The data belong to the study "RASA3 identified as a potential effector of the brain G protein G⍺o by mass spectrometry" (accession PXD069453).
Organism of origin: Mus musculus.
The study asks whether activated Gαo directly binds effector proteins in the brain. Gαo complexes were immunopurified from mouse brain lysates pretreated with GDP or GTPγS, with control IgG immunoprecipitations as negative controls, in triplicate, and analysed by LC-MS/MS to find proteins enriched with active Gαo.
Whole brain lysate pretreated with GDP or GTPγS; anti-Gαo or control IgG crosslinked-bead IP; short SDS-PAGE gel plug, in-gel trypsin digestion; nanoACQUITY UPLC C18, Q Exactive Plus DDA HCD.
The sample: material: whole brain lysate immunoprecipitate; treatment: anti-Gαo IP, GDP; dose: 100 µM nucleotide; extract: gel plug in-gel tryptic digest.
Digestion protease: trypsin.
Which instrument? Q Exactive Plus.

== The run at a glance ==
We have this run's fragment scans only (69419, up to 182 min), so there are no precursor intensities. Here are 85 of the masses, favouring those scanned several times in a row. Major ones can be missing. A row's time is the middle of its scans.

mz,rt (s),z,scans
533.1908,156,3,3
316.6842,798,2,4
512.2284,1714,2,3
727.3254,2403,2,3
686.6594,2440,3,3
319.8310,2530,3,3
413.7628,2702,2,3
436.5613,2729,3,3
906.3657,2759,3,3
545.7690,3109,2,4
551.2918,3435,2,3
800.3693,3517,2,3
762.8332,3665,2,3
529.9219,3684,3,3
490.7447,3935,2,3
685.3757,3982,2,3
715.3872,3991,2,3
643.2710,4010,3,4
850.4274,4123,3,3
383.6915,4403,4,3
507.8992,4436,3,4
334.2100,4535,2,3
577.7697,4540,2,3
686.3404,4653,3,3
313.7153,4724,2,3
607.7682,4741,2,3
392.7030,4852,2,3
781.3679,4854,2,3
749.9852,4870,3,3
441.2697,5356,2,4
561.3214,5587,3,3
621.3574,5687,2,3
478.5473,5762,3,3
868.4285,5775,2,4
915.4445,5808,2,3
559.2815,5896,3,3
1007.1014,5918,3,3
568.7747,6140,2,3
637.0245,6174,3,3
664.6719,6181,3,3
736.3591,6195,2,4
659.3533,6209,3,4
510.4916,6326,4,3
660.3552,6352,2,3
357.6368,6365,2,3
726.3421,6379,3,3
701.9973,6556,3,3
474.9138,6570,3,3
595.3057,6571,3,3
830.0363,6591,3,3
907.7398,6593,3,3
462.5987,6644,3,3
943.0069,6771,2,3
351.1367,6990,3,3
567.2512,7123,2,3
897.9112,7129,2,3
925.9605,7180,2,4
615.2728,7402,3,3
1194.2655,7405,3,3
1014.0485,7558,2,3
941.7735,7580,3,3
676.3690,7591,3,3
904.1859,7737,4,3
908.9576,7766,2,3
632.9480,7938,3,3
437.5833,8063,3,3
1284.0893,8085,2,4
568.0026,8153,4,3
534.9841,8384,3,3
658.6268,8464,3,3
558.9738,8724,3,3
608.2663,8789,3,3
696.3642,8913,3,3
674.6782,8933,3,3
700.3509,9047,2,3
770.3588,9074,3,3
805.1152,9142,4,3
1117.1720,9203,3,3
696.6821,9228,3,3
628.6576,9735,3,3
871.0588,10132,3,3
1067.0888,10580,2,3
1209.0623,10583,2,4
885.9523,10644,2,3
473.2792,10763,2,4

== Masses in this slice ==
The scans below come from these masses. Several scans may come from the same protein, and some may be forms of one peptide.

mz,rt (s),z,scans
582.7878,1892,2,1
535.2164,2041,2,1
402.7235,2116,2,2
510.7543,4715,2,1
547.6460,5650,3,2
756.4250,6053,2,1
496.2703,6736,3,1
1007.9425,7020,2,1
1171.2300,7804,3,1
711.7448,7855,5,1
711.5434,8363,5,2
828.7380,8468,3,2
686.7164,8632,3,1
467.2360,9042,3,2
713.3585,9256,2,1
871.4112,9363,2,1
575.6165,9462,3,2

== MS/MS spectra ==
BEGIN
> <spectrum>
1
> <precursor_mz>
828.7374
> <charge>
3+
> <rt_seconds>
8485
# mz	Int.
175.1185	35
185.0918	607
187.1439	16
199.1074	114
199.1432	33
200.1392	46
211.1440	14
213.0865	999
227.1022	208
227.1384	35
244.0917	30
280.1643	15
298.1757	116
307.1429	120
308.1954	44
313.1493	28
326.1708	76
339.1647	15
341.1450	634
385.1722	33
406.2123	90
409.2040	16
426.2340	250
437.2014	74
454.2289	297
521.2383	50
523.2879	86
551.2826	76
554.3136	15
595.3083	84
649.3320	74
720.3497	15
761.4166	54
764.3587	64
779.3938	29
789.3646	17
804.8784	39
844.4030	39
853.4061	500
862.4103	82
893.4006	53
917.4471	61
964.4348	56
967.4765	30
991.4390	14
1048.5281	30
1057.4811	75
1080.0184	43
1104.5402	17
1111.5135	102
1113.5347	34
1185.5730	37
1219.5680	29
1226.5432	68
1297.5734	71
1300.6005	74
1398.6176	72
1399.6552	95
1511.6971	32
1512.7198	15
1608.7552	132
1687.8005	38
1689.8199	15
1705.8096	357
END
Assignments: 213.0865 b2, 341.1450 internal PEN, 185.0918 a2, 853.4061 y15(2+), 1705.8096 y15, 454.2289 internal IPEN, 227.1022 internal PE, 1608.7552 y14, 307.1429 y2, 298.1757 a3, 199.1074 internal PE-CO, 1111.5135 y9, 406.2123 y3, 595.3083 internal PPLTAD, 551.2826 internal PENLP, 326.1708 b3, 649.3320 y5, 1398.6176 y12, 1297.5734 y11, 1226.5432 y10, 764.3587 y6, 964.4348 y8, 893.4006 y7, 521.2383 y4, 308.1954 internal LPP, 1080.0184 y19(2+), 804.8784 y14(2+), 844.4030 y15-H2O(2+), 1687.8005 y15-H2O, 1511.6971 y13, 244.0917 internal EN, 779.3938 b7, 720.3497 y19(3+), 211.1440 internal IP
ID: [+26.0157]-DAIPENLPPLTADFAEDKDVC[+57.0215]K, probability 0.85 or other, probability 0.15

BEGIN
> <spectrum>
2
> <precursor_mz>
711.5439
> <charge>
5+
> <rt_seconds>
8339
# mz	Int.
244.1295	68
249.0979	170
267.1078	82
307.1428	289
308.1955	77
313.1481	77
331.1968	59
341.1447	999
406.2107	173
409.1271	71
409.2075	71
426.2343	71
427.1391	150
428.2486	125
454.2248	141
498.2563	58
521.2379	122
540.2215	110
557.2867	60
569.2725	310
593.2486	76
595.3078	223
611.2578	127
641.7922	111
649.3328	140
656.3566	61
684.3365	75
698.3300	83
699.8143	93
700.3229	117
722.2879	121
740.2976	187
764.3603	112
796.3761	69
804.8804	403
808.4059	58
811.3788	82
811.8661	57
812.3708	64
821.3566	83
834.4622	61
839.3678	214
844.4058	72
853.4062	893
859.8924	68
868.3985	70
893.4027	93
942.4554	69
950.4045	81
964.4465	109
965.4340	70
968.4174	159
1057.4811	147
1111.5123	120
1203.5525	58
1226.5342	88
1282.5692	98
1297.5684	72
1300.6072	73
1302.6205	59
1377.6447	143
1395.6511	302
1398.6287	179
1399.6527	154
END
Compared with scan 1, the neutral mass is about 1069.49 Da heavier. Recurring here: scan 1's y7, y8, y9, y10, y11, y12, y14(2+) and y15(2+). Moved by the same mass: scan 1's b2 to 1282.5692 (b11 here), b3 to 1395.6511 (b12 here).
Assignments: 341.1447 internal PEN, 853.4062 y15(2+), 804.8804 y14(2+), 569.2725 y15(3+), 1395.6511 b12, 307.1428 y2, 595.3078 internal PPLTAD, 839.3678 b7, 740.2976 b6, 1398.6287 y12, 406.2107 y3, 249.0979 b2-H2O, 968.4174 b8, 427.1391 b3, 1377.6447 b12-H2O, 649.3328 y5, 611.2578 b5, 428.2486 internal KDAI, 521.2379 y4, 722.2879 b6-H2O, 1111.5123 y9, 764.3603 y6, 641.7922 b11(2+), 540.2215 b4, 964.4465 y8, 1282.5692 b11, 893.4027 y7, 699.8143 y12(2+), 1226.5342 y10, 698.3300 b12(2+), 821.3566 b7-H2O, 811.3788 b14(2+), 267.1078 b2, 950.4045 b8-H2O, 308.1955 internal LPP, 593.2486 b5-H2O, 1297.5684 y11, 844.4058 y15-H2O(2+), 409.1271 b3-H2O, 868.3985 b15(2+), 859.8924 b15-NH3(2+), 244.1295 internal KD, 498.2563 internal PLTAD
ID: [+42.0106]-SHC[+57.0215]IAEVEKDAIPENLPPLTADFAEDKDVC[+57.0215]K, probability 0.90

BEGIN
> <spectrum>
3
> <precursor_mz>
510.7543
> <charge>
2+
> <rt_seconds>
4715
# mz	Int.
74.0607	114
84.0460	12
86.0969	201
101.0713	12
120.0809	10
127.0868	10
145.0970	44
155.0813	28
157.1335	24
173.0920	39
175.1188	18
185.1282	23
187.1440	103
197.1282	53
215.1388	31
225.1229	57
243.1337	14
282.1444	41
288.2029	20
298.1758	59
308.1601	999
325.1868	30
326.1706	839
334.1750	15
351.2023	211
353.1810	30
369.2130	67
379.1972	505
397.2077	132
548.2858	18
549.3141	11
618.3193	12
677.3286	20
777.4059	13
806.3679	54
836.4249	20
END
Assignments: 326.1706 b3-H2O, 86.0969 immonium L/I, 74.0607 a1, 187.1440 a2, 806.3679 y6, 197.1282 b2-H2O, 215.1388 b2, 677.3286 y5, 288.2029 y2, 175.1188 y1, 548.2858 y4
ID: TLEEMELR, probability 0.99

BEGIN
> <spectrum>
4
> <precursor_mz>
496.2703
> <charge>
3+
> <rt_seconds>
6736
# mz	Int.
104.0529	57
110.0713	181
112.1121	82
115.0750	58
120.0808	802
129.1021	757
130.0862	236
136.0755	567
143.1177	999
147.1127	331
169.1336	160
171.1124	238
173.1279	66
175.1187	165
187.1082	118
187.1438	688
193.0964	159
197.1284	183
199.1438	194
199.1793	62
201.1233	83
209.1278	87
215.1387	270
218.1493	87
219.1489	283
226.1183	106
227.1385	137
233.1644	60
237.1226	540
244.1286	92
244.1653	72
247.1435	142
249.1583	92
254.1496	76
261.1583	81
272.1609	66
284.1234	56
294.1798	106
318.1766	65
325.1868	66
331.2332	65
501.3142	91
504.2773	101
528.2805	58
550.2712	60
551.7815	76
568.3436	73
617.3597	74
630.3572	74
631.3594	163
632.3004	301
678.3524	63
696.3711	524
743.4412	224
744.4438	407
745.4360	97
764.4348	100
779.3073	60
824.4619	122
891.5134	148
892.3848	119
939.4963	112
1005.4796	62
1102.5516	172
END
Assignments: 143.1177 a2, 120.0808 immonium F, 129.1021 y1-H2O, 136.0755 immonium Y, 696.3711 y6, 147.1127 y1, 171.1124 b2, 130.0862 y1-NH3, 1102.5516 y9, 824.4619 y7, 939.4963 y8, 294.1798 y2, 254.1496 b3-H2O, 551.7815 y9(2+), 244.1653 a3, 272.1609 b3, 678.3524 y6-H2O, 528.2805 y4
ID: AVTLYDKPASFFK, probability 0.99

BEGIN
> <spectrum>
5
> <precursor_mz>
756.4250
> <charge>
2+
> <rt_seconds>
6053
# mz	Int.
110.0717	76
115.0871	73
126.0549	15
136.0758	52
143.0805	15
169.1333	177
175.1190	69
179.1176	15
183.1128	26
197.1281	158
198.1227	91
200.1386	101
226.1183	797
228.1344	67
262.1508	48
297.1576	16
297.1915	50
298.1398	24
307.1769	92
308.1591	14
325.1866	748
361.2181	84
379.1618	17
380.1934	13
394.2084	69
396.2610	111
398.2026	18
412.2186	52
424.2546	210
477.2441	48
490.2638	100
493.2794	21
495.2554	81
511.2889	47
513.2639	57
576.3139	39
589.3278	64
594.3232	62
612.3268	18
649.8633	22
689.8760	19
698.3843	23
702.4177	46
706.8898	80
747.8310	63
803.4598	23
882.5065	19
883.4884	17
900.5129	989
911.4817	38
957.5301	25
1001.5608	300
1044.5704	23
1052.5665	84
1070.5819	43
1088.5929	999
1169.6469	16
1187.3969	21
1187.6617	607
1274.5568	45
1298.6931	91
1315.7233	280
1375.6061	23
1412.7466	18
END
Assignments: 1088.5929 y10, 900.5129 y8, 226.1183 internal PQ, 325.1866 b3, 1187.6617 y11, 1001.5608 y9, 1315.7233 y12, 424.2546 b4, 169.1333 a2, 197.1281 b2, 396.2610 a4, 200.1386 internal QV-CO, 490.2638 y4, 307.1769 b3-H2O, 198.1227 internal PQ-CO, 1298.6931 y12-NH3, 361.2181 y3, 706.8898 y13(2+), 175.1190 y1, 228.1344 internal QV, 589.3278 y5, 594.3232 b6-H2O, 513.2639 internal PQVST, 412.2186 internal PQVS, 297.1915 a3, 262.1508 y2, 511.2889 b5, 702.4177 y6, 1070.5819 y10-H2O, 803.4598 y7, 493.2794 b5-H2O, 882.5065 y8-H2O, 883.4884 y8-NH3, 1169.6469 y11-H2O, 179.1176 b2-H2O, 308.1591 b3-NH3
ID: VPQVSTPTLVEVSR, probability 0.99

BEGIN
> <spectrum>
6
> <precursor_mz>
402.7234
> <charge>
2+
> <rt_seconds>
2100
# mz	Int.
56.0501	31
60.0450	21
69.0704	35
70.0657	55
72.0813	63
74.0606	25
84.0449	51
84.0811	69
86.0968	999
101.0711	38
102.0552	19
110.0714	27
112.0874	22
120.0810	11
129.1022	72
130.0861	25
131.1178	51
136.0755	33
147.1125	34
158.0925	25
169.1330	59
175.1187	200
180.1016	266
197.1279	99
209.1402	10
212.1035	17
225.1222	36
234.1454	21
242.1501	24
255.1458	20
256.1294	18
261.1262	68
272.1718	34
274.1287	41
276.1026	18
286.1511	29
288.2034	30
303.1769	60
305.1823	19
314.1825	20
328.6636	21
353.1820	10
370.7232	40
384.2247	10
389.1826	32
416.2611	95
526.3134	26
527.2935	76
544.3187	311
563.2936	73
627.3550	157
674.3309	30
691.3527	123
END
Assignments: 86.0968 immonium L/I, 544.3187 y5, 175.1187 y1, 627.3550 y6-CH4SO, 691.3527 y6, 197.1279 b2-CH4SO, 416.2611 y4, 527.2935 y5-NH3, 261.1262 b2, 72.0813 immonium V, 84.0449 immonium Q-NH3, 370.7232 prec-CH4SO(2+), 101.0711 immonium Q, 389.1826 b3, 674.3309 y6-NH3, 158.0925 y1-NH3, 242.1501 internal AAV, 112.0874 immonium R-NH3, 276.1026 internal M[+15.9949]Q
ID: LM[+15.9949]QAAVR, probability 0.60 or other, probability 0.40

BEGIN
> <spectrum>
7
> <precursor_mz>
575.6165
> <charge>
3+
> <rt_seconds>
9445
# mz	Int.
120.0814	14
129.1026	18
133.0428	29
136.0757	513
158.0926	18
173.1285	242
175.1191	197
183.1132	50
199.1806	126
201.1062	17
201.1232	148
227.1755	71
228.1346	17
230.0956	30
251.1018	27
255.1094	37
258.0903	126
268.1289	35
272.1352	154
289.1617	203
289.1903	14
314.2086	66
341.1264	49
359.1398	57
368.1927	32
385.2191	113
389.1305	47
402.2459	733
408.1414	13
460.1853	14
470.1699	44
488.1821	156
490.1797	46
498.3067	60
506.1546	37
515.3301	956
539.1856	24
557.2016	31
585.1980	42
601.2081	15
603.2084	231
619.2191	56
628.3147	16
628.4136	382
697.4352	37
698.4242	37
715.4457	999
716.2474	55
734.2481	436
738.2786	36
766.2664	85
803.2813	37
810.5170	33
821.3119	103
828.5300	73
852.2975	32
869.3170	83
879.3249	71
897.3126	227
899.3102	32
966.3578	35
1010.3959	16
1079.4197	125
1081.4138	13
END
Assignments: 715.4457 y6, 515.3301 y4, 402.2459 y3, 136.0757 immonium Y, 734.2481 b6, 628.4136 y5, 173.1285 internal LS-CO, 603.2084 internal PC[+57.0215]TED, 897.3126 b7, 289.1617 y2, 175.1191 y1, 488.1821 internal PC[+57.0215]TE, 272.1352 y2-NH3, 201.1232 internal LS, 199.1806 internal LI-CO, 258.0903 internal PC[+57.0215], 1079.4197 b9-H2O, 385.2191 y3-NH3, 766.2664 internal PC[+57.0215]TEDY, 869.3170 a7, 828.5300 y7, 227.1755 internal LI, 314.2086 internal LSL, 498.3067 y4-NH3, 359.1398 internal PC[+57.0215]T, 619.2191 b5, 183.1132 internal LS-H2O, 341.1264 internal PC[+57.0215]T-H2O, 389.1305 b3, 490.1797 b4, 698.4242 y6-NH3, 506.1546 internal C[+57.0215]TED, 697.4352 y6-H2O, 810.5170 y7-H2O, 230.0956 internal PC[+57.0215]-CO, 133.0428 immonium C(cam), 158.0926 y1-NH3, 228.1346 internal LN, 201.1062 a2, 1010.3959 b8, 601.2081 b5-H2O, 408.1414 internal EDY
ID: MPC[+57.0215]TEDYLSLILNR, probability 0.99

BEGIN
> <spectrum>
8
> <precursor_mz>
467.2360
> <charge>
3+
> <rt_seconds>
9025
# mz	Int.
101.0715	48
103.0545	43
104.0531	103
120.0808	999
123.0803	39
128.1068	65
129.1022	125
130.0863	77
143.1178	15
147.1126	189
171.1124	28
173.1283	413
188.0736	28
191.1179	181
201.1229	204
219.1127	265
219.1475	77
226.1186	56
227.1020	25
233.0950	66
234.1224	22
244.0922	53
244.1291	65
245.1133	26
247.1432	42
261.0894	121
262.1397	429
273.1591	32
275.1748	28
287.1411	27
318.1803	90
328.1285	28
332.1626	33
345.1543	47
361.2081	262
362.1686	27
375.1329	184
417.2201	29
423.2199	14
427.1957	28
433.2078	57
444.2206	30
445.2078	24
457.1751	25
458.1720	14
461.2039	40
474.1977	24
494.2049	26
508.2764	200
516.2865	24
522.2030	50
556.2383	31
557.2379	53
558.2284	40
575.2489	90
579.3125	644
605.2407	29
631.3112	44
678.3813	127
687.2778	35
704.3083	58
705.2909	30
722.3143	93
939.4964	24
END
Assignments: 120.0808 immonium F, 579.3125 y5, 262.1397 y2, 173.1283 a2, 219.1127 internal AF, 361.2081 y3, 201.1229 b2, 508.2764 y4, 147.1126 y1, 375.1329 internal MEN, 191.1179 internal AF-CO, 678.3813 y6, 129.1022 y1-H2O, 261.0894 internal ME, 104.0531 immonium M, 722.3143 b6, 575.2489 b5, 318.1803 internal FVA, 130.0863 y1-NH3, 219.1475 internal FV-CO, 233.0950 internal ME-CO, 244.1291 y2-H2O, 704.3083 b6-H2O, 433.2078 a4, 244.0922 internal EN, 557.2379 b5-H2O, 522.2030 internal MENF, 247.1432 internal FV, 461.2039 b4, 332.1626 b3, 705.2909 b6-NH3, 171.1124 internal VA, 362.1686 internal FVD, 245.1133 y2-NH3, 939.4964 y8, 474.1977 internal VMEN, 143.1178 internal VA-CO
ID: TVMENFVAFVDK, probability 0.99

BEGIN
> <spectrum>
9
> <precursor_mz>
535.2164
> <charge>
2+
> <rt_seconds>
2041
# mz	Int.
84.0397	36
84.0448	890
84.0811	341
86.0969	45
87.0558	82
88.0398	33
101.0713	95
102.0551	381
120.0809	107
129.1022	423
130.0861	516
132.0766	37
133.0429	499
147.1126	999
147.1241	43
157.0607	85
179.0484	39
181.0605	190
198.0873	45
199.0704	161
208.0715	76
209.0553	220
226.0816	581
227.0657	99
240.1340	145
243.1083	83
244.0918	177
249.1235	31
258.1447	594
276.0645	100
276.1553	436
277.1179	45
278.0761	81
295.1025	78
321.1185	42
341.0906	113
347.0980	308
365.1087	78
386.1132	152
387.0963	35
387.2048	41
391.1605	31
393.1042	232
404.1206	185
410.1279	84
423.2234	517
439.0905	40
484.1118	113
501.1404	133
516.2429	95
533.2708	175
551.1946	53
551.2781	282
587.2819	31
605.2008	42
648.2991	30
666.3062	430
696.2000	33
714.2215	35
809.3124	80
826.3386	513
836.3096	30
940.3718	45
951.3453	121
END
Assignments: 147.1126 y1, 84.0448 immonium E-H2O, 258.1447 y2-H2O, 226.0816 b2-H2O, 423.2234 y3, 130.0861 y1-NH3, 826.3386 y6, 133.0429 immonium C(cam), 276.1553 y2, 666.3062 y5, 129.1022 y1-H2O, 102.0551 a1, 84.0811 immonium K-NH3, 551.2781 y4, 404.1206 b3, 244.0918 b2, 533.2708 y4-H2O, 386.1132 b3-H2O, 501.1404 b4-H2O, 120.0809 immonium F, 276.0645 internal C[+57.0215]D, 227.0657 b2-NH3, 101.0713 immonium Q, 87.0558 immonium N, 809.3124 y6-NH3, 277.1179 internal FE, 940.3718 y7, 387.0963 b3-NH3, 88.0398 immonium D, 249.1235 internal FE-CO, 391.1605 internal DQF, 648.2991 y5-H2O
ID: Q[+0.9840]NC[+57.0215]DQFEK, probability 0.95

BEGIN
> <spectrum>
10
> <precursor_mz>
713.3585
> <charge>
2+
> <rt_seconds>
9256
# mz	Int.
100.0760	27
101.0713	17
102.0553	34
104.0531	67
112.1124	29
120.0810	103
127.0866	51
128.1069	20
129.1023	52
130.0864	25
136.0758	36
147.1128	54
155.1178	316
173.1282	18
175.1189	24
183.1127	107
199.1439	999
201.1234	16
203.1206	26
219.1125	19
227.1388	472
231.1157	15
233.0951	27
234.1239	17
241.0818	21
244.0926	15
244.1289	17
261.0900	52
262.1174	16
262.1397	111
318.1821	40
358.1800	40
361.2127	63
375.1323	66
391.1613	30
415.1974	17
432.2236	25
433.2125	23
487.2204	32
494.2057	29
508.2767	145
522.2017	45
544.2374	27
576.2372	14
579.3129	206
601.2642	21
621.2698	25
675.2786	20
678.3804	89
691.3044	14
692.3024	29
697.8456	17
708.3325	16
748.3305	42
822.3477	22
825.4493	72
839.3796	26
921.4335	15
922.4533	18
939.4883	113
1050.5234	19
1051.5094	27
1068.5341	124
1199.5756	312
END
Relative to scan 8, this peptide measures about 26.02 Da heavier. Recurring here: scan 8's y1, y2, y4, y5, y6 and y8. Shifted by that mass: scan 8's b2 to 227.1388, b3 to 358.1800, b4 to 487.2204, b5 to 601.2642, b6 to 748.3305.
Assignments: 199.1439 a2, 227.1388 b2, 1199.5756 y10, 579.3129 y5, 508.2767 y4, 1068.5341 y9, 939.4883 y8, 262.1397 y2, 120.0810 immonium F, 678.3804 y6, 825.4493 y7, 104.0531 immonium M, 375.1323 internal MEN, 147.1128 y1, 129.1023 y1-H2O, 261.0900 internal ME, 522.2017 internal MENF, 748.3305 b6, 318.1821 internal FVA, 358.1800 b3, 102.0553 immonium E, 487.2204 b4, 391.1613 internal ENF, 100.0760 a1, 1051.5094 y9-NH3, 233.0951 internal ME-CO, 203.1206 internal VM-CO, 130.0864 y1-NH3, 432.2236 internal NFVA, 601.2642 b5, 219.1125 internal AF, 1050.5234 y9-H2O, 244.1289 y2-H2O, 234.1239 internal NF-CO, 262.1174 internal NF, 231.1157 internal VM, 244.0926 internal EN
ID: [+26.0157]-TVMENFVAFVDK, probability 0.80 or other, probability 0.20

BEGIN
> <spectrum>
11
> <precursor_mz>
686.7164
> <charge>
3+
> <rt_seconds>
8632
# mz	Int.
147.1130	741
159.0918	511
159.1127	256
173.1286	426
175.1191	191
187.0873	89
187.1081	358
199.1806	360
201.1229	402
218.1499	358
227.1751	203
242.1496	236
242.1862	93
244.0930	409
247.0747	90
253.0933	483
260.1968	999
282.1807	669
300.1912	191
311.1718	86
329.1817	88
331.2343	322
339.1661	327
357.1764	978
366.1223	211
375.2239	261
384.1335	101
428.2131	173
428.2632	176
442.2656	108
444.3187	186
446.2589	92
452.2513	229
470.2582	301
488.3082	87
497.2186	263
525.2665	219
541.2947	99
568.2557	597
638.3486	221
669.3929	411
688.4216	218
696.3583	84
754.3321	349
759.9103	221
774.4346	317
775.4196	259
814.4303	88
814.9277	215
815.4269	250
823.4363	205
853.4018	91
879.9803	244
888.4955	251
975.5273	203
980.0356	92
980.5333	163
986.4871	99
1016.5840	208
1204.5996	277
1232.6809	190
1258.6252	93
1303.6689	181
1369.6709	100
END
Assignments: 260.1968 y2, 147.1130 y1, 282.1807 b3-H2O, 187.1081 b2, 375.2239 y3, 159.1127 a2, 888.4955 y8, 815.4269 y15-NH3(2+) iso1, 879.9803 y16(2+), 688.4216 y6, 814.9277 y15-NH3(2+), 823.4363 y15(2+), 300.1912 b3, 1232.6809 y11, 980.5333 y18(2+) iso1, 442.2656 internal SLLQ, 242.1862 y2-H2O, 980.0356 y18(2+), 329.1817 internal KEA, 814.4303 y15-H2O(2+), 488.3082 y4, 311.1718 internal KEA-H2O, 696.3583 b7-NH3
ID: VSLLQGDLSEKEASLLDIK, probability 0.99

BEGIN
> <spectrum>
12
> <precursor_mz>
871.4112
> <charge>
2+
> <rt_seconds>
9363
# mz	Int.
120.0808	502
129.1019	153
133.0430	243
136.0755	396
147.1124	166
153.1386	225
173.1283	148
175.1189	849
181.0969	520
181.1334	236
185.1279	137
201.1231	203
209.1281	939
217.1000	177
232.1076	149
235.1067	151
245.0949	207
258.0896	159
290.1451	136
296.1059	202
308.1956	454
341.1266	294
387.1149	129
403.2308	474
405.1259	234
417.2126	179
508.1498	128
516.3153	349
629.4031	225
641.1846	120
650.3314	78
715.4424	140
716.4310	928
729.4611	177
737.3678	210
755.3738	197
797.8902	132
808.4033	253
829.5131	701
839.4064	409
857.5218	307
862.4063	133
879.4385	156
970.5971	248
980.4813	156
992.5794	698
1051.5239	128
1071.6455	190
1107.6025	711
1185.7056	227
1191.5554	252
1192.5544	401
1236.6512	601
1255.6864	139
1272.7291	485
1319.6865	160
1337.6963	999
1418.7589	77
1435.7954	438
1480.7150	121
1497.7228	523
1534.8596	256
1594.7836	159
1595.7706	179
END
Assignments: 1337.6963 y11, 716.4310 y6, 175.1189 y1, 1107.6025 y9, 829.5131 y7, 992.5794 y8, 1236.6512 y10, 1497.7228 y12, 181.0969 b2-CH4SO, 403.2308 y3, 839.4064 prec-CH4SO(2+), 136.0755 immonium Y, 516.3153 y4, 341.1266 b3-CH4SO, 133.0430 immonium C(cam), 405.1259 b3, 629.4031 y5, 245.0949 b2, 201.1231 internal LS, 217.1000 a2, 1319.6865 y11-H2O, 1594.7836 y13, 258.0896 internal PC[+57.0215], 173.1283 internal LS-CO, 290.1451 y2, 862.4063 prec-H2O(2+), 797.8902 y13(2+), 387.1149 b3-H2O, 1480.7150 y12-NH3
ID: M[+15.9949]PC[+57.0215]TEDYLSLILN[+0.9840]R, probability 0.99

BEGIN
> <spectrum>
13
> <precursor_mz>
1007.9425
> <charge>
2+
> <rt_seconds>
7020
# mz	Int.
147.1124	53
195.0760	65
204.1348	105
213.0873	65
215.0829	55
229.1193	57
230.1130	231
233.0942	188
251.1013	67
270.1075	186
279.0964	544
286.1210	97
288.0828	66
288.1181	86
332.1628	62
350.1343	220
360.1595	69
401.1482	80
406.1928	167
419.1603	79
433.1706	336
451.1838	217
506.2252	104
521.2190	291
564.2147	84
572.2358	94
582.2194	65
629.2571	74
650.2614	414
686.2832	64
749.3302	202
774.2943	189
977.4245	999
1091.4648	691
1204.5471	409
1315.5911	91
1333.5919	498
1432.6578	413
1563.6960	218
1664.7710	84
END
Assignments: nothing assigned
ID: no peptide assigned
Several fragments fit a peptide of similar m/z: YDATMVEINPMVEDSDGK [z=2] - 147.1124 y1, 204.1348 y2, 279.0964 b2, 350.1343 b3, 406.1928 y4, 451.1838 b4, 521.2190 y5, 582.2194 b5, 650.2614 y6, 749.3302 y7, 977.4245 y9, 1091.4648 y10, 1204.5471 y11, 1333.5919 y12, 1432.6578 y13, 1563.6960 y14

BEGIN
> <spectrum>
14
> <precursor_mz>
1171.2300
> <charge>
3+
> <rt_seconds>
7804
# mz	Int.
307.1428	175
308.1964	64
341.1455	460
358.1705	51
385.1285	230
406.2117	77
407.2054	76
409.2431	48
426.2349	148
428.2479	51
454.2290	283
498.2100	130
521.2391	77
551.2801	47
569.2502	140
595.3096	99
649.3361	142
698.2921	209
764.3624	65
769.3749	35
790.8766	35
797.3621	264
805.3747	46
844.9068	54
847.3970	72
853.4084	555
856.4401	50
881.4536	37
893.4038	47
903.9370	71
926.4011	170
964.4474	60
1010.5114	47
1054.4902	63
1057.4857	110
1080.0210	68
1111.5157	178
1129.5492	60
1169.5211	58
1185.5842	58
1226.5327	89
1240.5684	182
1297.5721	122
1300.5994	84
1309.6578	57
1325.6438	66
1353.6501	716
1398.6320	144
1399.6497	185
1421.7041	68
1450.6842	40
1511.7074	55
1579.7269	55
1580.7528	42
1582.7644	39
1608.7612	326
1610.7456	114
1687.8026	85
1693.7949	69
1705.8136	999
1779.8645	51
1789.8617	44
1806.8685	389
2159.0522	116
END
Relative to scan 2, the neutral mass is about 42.01 Da lighter. Recurring here: that scan's y6, y7, y8, y9, y10, y11, y12 and y15(2+). Shifted by that mass: scan 2's b3 to 385.1285, b4 to 498.2100, b5 to 569.2502, b6 to 698.2921, b7 to 797.3621.
Assignments: 1705.8136 y15, 1353.6501 b12, 853.4084 y15(2+), 341.1455 internal PEN, 1806.8685 b16, 1608.7612 y14, 454.2290 internal IPEN, 797.3621 b7, 385.1285 b3, 698.2921 b6, 1240.5684 b11, 1111.5157 y9, 307.1428 y2, 926.4011 b8, 1398.6320 y12, 649.3361 y5, 569.2502 b5, 498.2100 b4, 1297.5721 y11, 2159.0522 y19, 595.3096 internal PPLTAD, 1226.5327 y10, 1687.8026 y15-H2O, 521.2391 y4, 406.2117 y3, 847.3970 b15(2+), 903.9370 b16(2+), 1693.7949 b15, 1080.0210 y19(2+), 1325.6438 a12, 764.3624 y6, 308.1964 internal LPP, 1054.4902 b9, 964.4474 y8, 1169.5211 b10, 1579.7269 b14, 1511.7074 y13, 428.2479 internal KDAI, 409.2431 internal PPLT, 551.2801 internal PENLP, 893.4038 y7, 1789.8617 b16-NH3, 1450.6842 b13
ID: SHC[+57.0215]IAEVEKDAIPENLPPLTADFAEDKDVC[+57.0215]K, probability 0.99

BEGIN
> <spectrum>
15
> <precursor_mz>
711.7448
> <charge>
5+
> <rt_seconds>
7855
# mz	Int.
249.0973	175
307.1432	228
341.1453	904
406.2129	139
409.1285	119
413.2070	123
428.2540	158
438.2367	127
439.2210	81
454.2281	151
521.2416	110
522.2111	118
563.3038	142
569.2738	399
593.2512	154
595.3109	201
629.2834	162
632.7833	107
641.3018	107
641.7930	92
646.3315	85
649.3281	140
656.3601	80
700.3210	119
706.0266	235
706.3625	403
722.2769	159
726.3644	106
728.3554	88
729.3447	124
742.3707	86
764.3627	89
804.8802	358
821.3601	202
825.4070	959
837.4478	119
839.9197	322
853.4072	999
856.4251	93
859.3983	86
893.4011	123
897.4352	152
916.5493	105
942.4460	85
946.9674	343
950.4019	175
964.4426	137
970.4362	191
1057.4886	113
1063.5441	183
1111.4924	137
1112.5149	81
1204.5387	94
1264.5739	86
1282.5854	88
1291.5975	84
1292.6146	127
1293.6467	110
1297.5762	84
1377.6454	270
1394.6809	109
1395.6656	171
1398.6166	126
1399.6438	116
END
Assignments: nothing assigned
ID: unknown

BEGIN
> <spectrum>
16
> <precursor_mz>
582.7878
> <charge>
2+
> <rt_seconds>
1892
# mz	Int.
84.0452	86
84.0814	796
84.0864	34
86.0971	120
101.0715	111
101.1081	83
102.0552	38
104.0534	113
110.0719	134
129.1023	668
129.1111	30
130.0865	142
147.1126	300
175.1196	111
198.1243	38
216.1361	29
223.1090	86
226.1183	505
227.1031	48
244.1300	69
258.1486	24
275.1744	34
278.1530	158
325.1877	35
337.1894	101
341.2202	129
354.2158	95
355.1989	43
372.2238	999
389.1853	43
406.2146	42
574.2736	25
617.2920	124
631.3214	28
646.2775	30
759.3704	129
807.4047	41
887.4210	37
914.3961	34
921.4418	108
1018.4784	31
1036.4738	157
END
Assignments: 84.0814 immonium K-NH3, 129.1023 y1-H2O, 226.1183 b2-H2O, 147.1126 y1, 278.1530 y2, 1036.4738 y9, 130.0865 y1-NH3, 759.3704 b7, 86.0971 immonium L/I, 104.0534 immonium M, 101.0715 immonium Q, 921.4418 y8, 84.0452 immonium Q-NH3, 101.1081 a1, 244.1300 b2, 227.1031 b2-NH3, 389.1853 y3-NH3, 406.2146 y3, 807.4047 y7, 887.4210 b8, 1018.4784 b9, 646.2775 b6, 216.1361 a2, 574.2736 prec-NH3(2+)
ID: KDNSNSLQMK, probability 0.99

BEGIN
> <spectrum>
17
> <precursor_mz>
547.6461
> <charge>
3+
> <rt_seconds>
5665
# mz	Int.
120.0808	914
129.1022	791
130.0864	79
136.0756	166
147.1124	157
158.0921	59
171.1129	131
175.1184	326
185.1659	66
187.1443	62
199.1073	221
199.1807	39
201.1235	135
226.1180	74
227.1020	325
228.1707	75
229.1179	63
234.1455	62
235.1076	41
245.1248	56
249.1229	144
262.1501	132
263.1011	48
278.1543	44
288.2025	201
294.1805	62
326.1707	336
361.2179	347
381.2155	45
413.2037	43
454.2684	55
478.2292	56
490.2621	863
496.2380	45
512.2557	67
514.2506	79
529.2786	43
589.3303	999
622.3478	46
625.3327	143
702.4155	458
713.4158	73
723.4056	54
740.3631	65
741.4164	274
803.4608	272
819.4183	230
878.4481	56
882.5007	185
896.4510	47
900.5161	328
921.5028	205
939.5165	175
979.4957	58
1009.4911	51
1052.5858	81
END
Relative to scan 5, the neutral mass is about 129.08 Da heavier. Shared peaks include scan 5's y1, y2, y3, y4, y5, y6, y7 and y8. Moved by the same mass: scan 5's b3 to 454.2684 (b4 here).
Assignments: 589.3303 y5, 490.2621 y4, 702.4155 y6, 361.2179 y3, 326.1707 internal VPQ[+0.9840], 900.5161 y8, 175.1184 y1, 227.1020 internal PQ[+0.9840], 741.4164 b7, 803.4608 y7, 199.1073 internal TP, 921.5028 b9-H2O, 882.5007 y8-H2O, 939.5165 b9, 201.1235 internal Q[+0.9840]V-CO, 262.1501 y2, 171.1129 internal TP-CO, 1052.5858 b10, 514.2506 internal PQ[+0.9840]VST, 228.1707 b2, 713.4158 a7, 229.1179 internal Q[+0.9840]V, 158.0921 y1-NH3, 245.1248 y2-NH3, 454.2684 b4, 723.4056 b7-H2O, 622.3478 b6-H2O, 413.2037 internal PQ[+0.9840]VS
ID: KVPQ[+0.9840]VSTPTLVEVSR, probability 0.95

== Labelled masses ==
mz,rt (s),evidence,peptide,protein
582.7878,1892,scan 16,KDNSNSLQMK,Rasgrp2
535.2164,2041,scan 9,Q[+0.9840]NC[+57.0215]DQFEK,"ALB of Bos taurus, a contaminant"
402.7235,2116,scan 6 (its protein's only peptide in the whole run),LM[+15.9949]QAAVR (uncertain),"Kars1, if the peptide is right (rests on one peptide)"
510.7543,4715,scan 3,TLEEMELR,Erc1 (or a close relative)
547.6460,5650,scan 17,KVPQ[+0.9840]VSTPTLVEVSR,"ALB of Bos taurus, a contaminant"
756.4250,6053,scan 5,VPQVSTPTLVEVSR,"ALB of Bos taurus, a contaminant"
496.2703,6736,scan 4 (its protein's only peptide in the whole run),AVTLYDKPASFFK,Alg1 (rests on one peptide)
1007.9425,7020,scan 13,not assigned,-
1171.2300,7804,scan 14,SHC[+57.0215]IAEVEKDAIPENLPPLTADFAEDKDVC[+57.0215]K,"ALB of Bos taurus, a contaminant"
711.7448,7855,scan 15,not assigned,-
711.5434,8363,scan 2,[+42.0106]-SHC[+57.0215]IAEVEKDAIPENLPPLTADFAEDKDVC[+57.0215]K,"ALB of Bos taurus, a contaminant"
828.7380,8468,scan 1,[+26.0157]-DAIPENLPPLTADFAEDKDVC[+57.0215]K,"ALB of Bos taurus, a contaminant"
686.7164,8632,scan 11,VSLLQGDLSEKEASLLDIK,Erc1
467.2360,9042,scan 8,TVMENFVAFVDK,"ALB of Bos taurus, a contaminant"
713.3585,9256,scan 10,[+26.0157]-TVMENFVAFVDK (uncertain),"ALB of Bos taurus, a contaminant, if the peptide is right"
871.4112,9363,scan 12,M[+15.9949]PC[+57.0215]TEDYLSLILN[+0.9840]R,"ALB of Bos taurus, a contaminant"
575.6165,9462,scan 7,MPC[+57.0215]TEDYLSLILNR,"ALB of Bos taurus, a contaminant"

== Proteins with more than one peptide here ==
- Scans 1, 2, 5, 7, 8, 9, 12, 14 and 17: 7 peptides of Albumin (ALB, P02769, Bos taurus), a common contaminant. These scans cover residues 310-340, 413-420, 437-451, 469-482 and 569-580 of its 607 residues. Scan 10 may belong here too.
- Scans 3 and 11: 2 peptides of ELKS/Rab6-interacting/CAST family member 1 (Erc1, Q99MI1). These scans cover residues 287-294 and 661-679 of its 1120 residues. 1 of the peptides could also come from a close relative.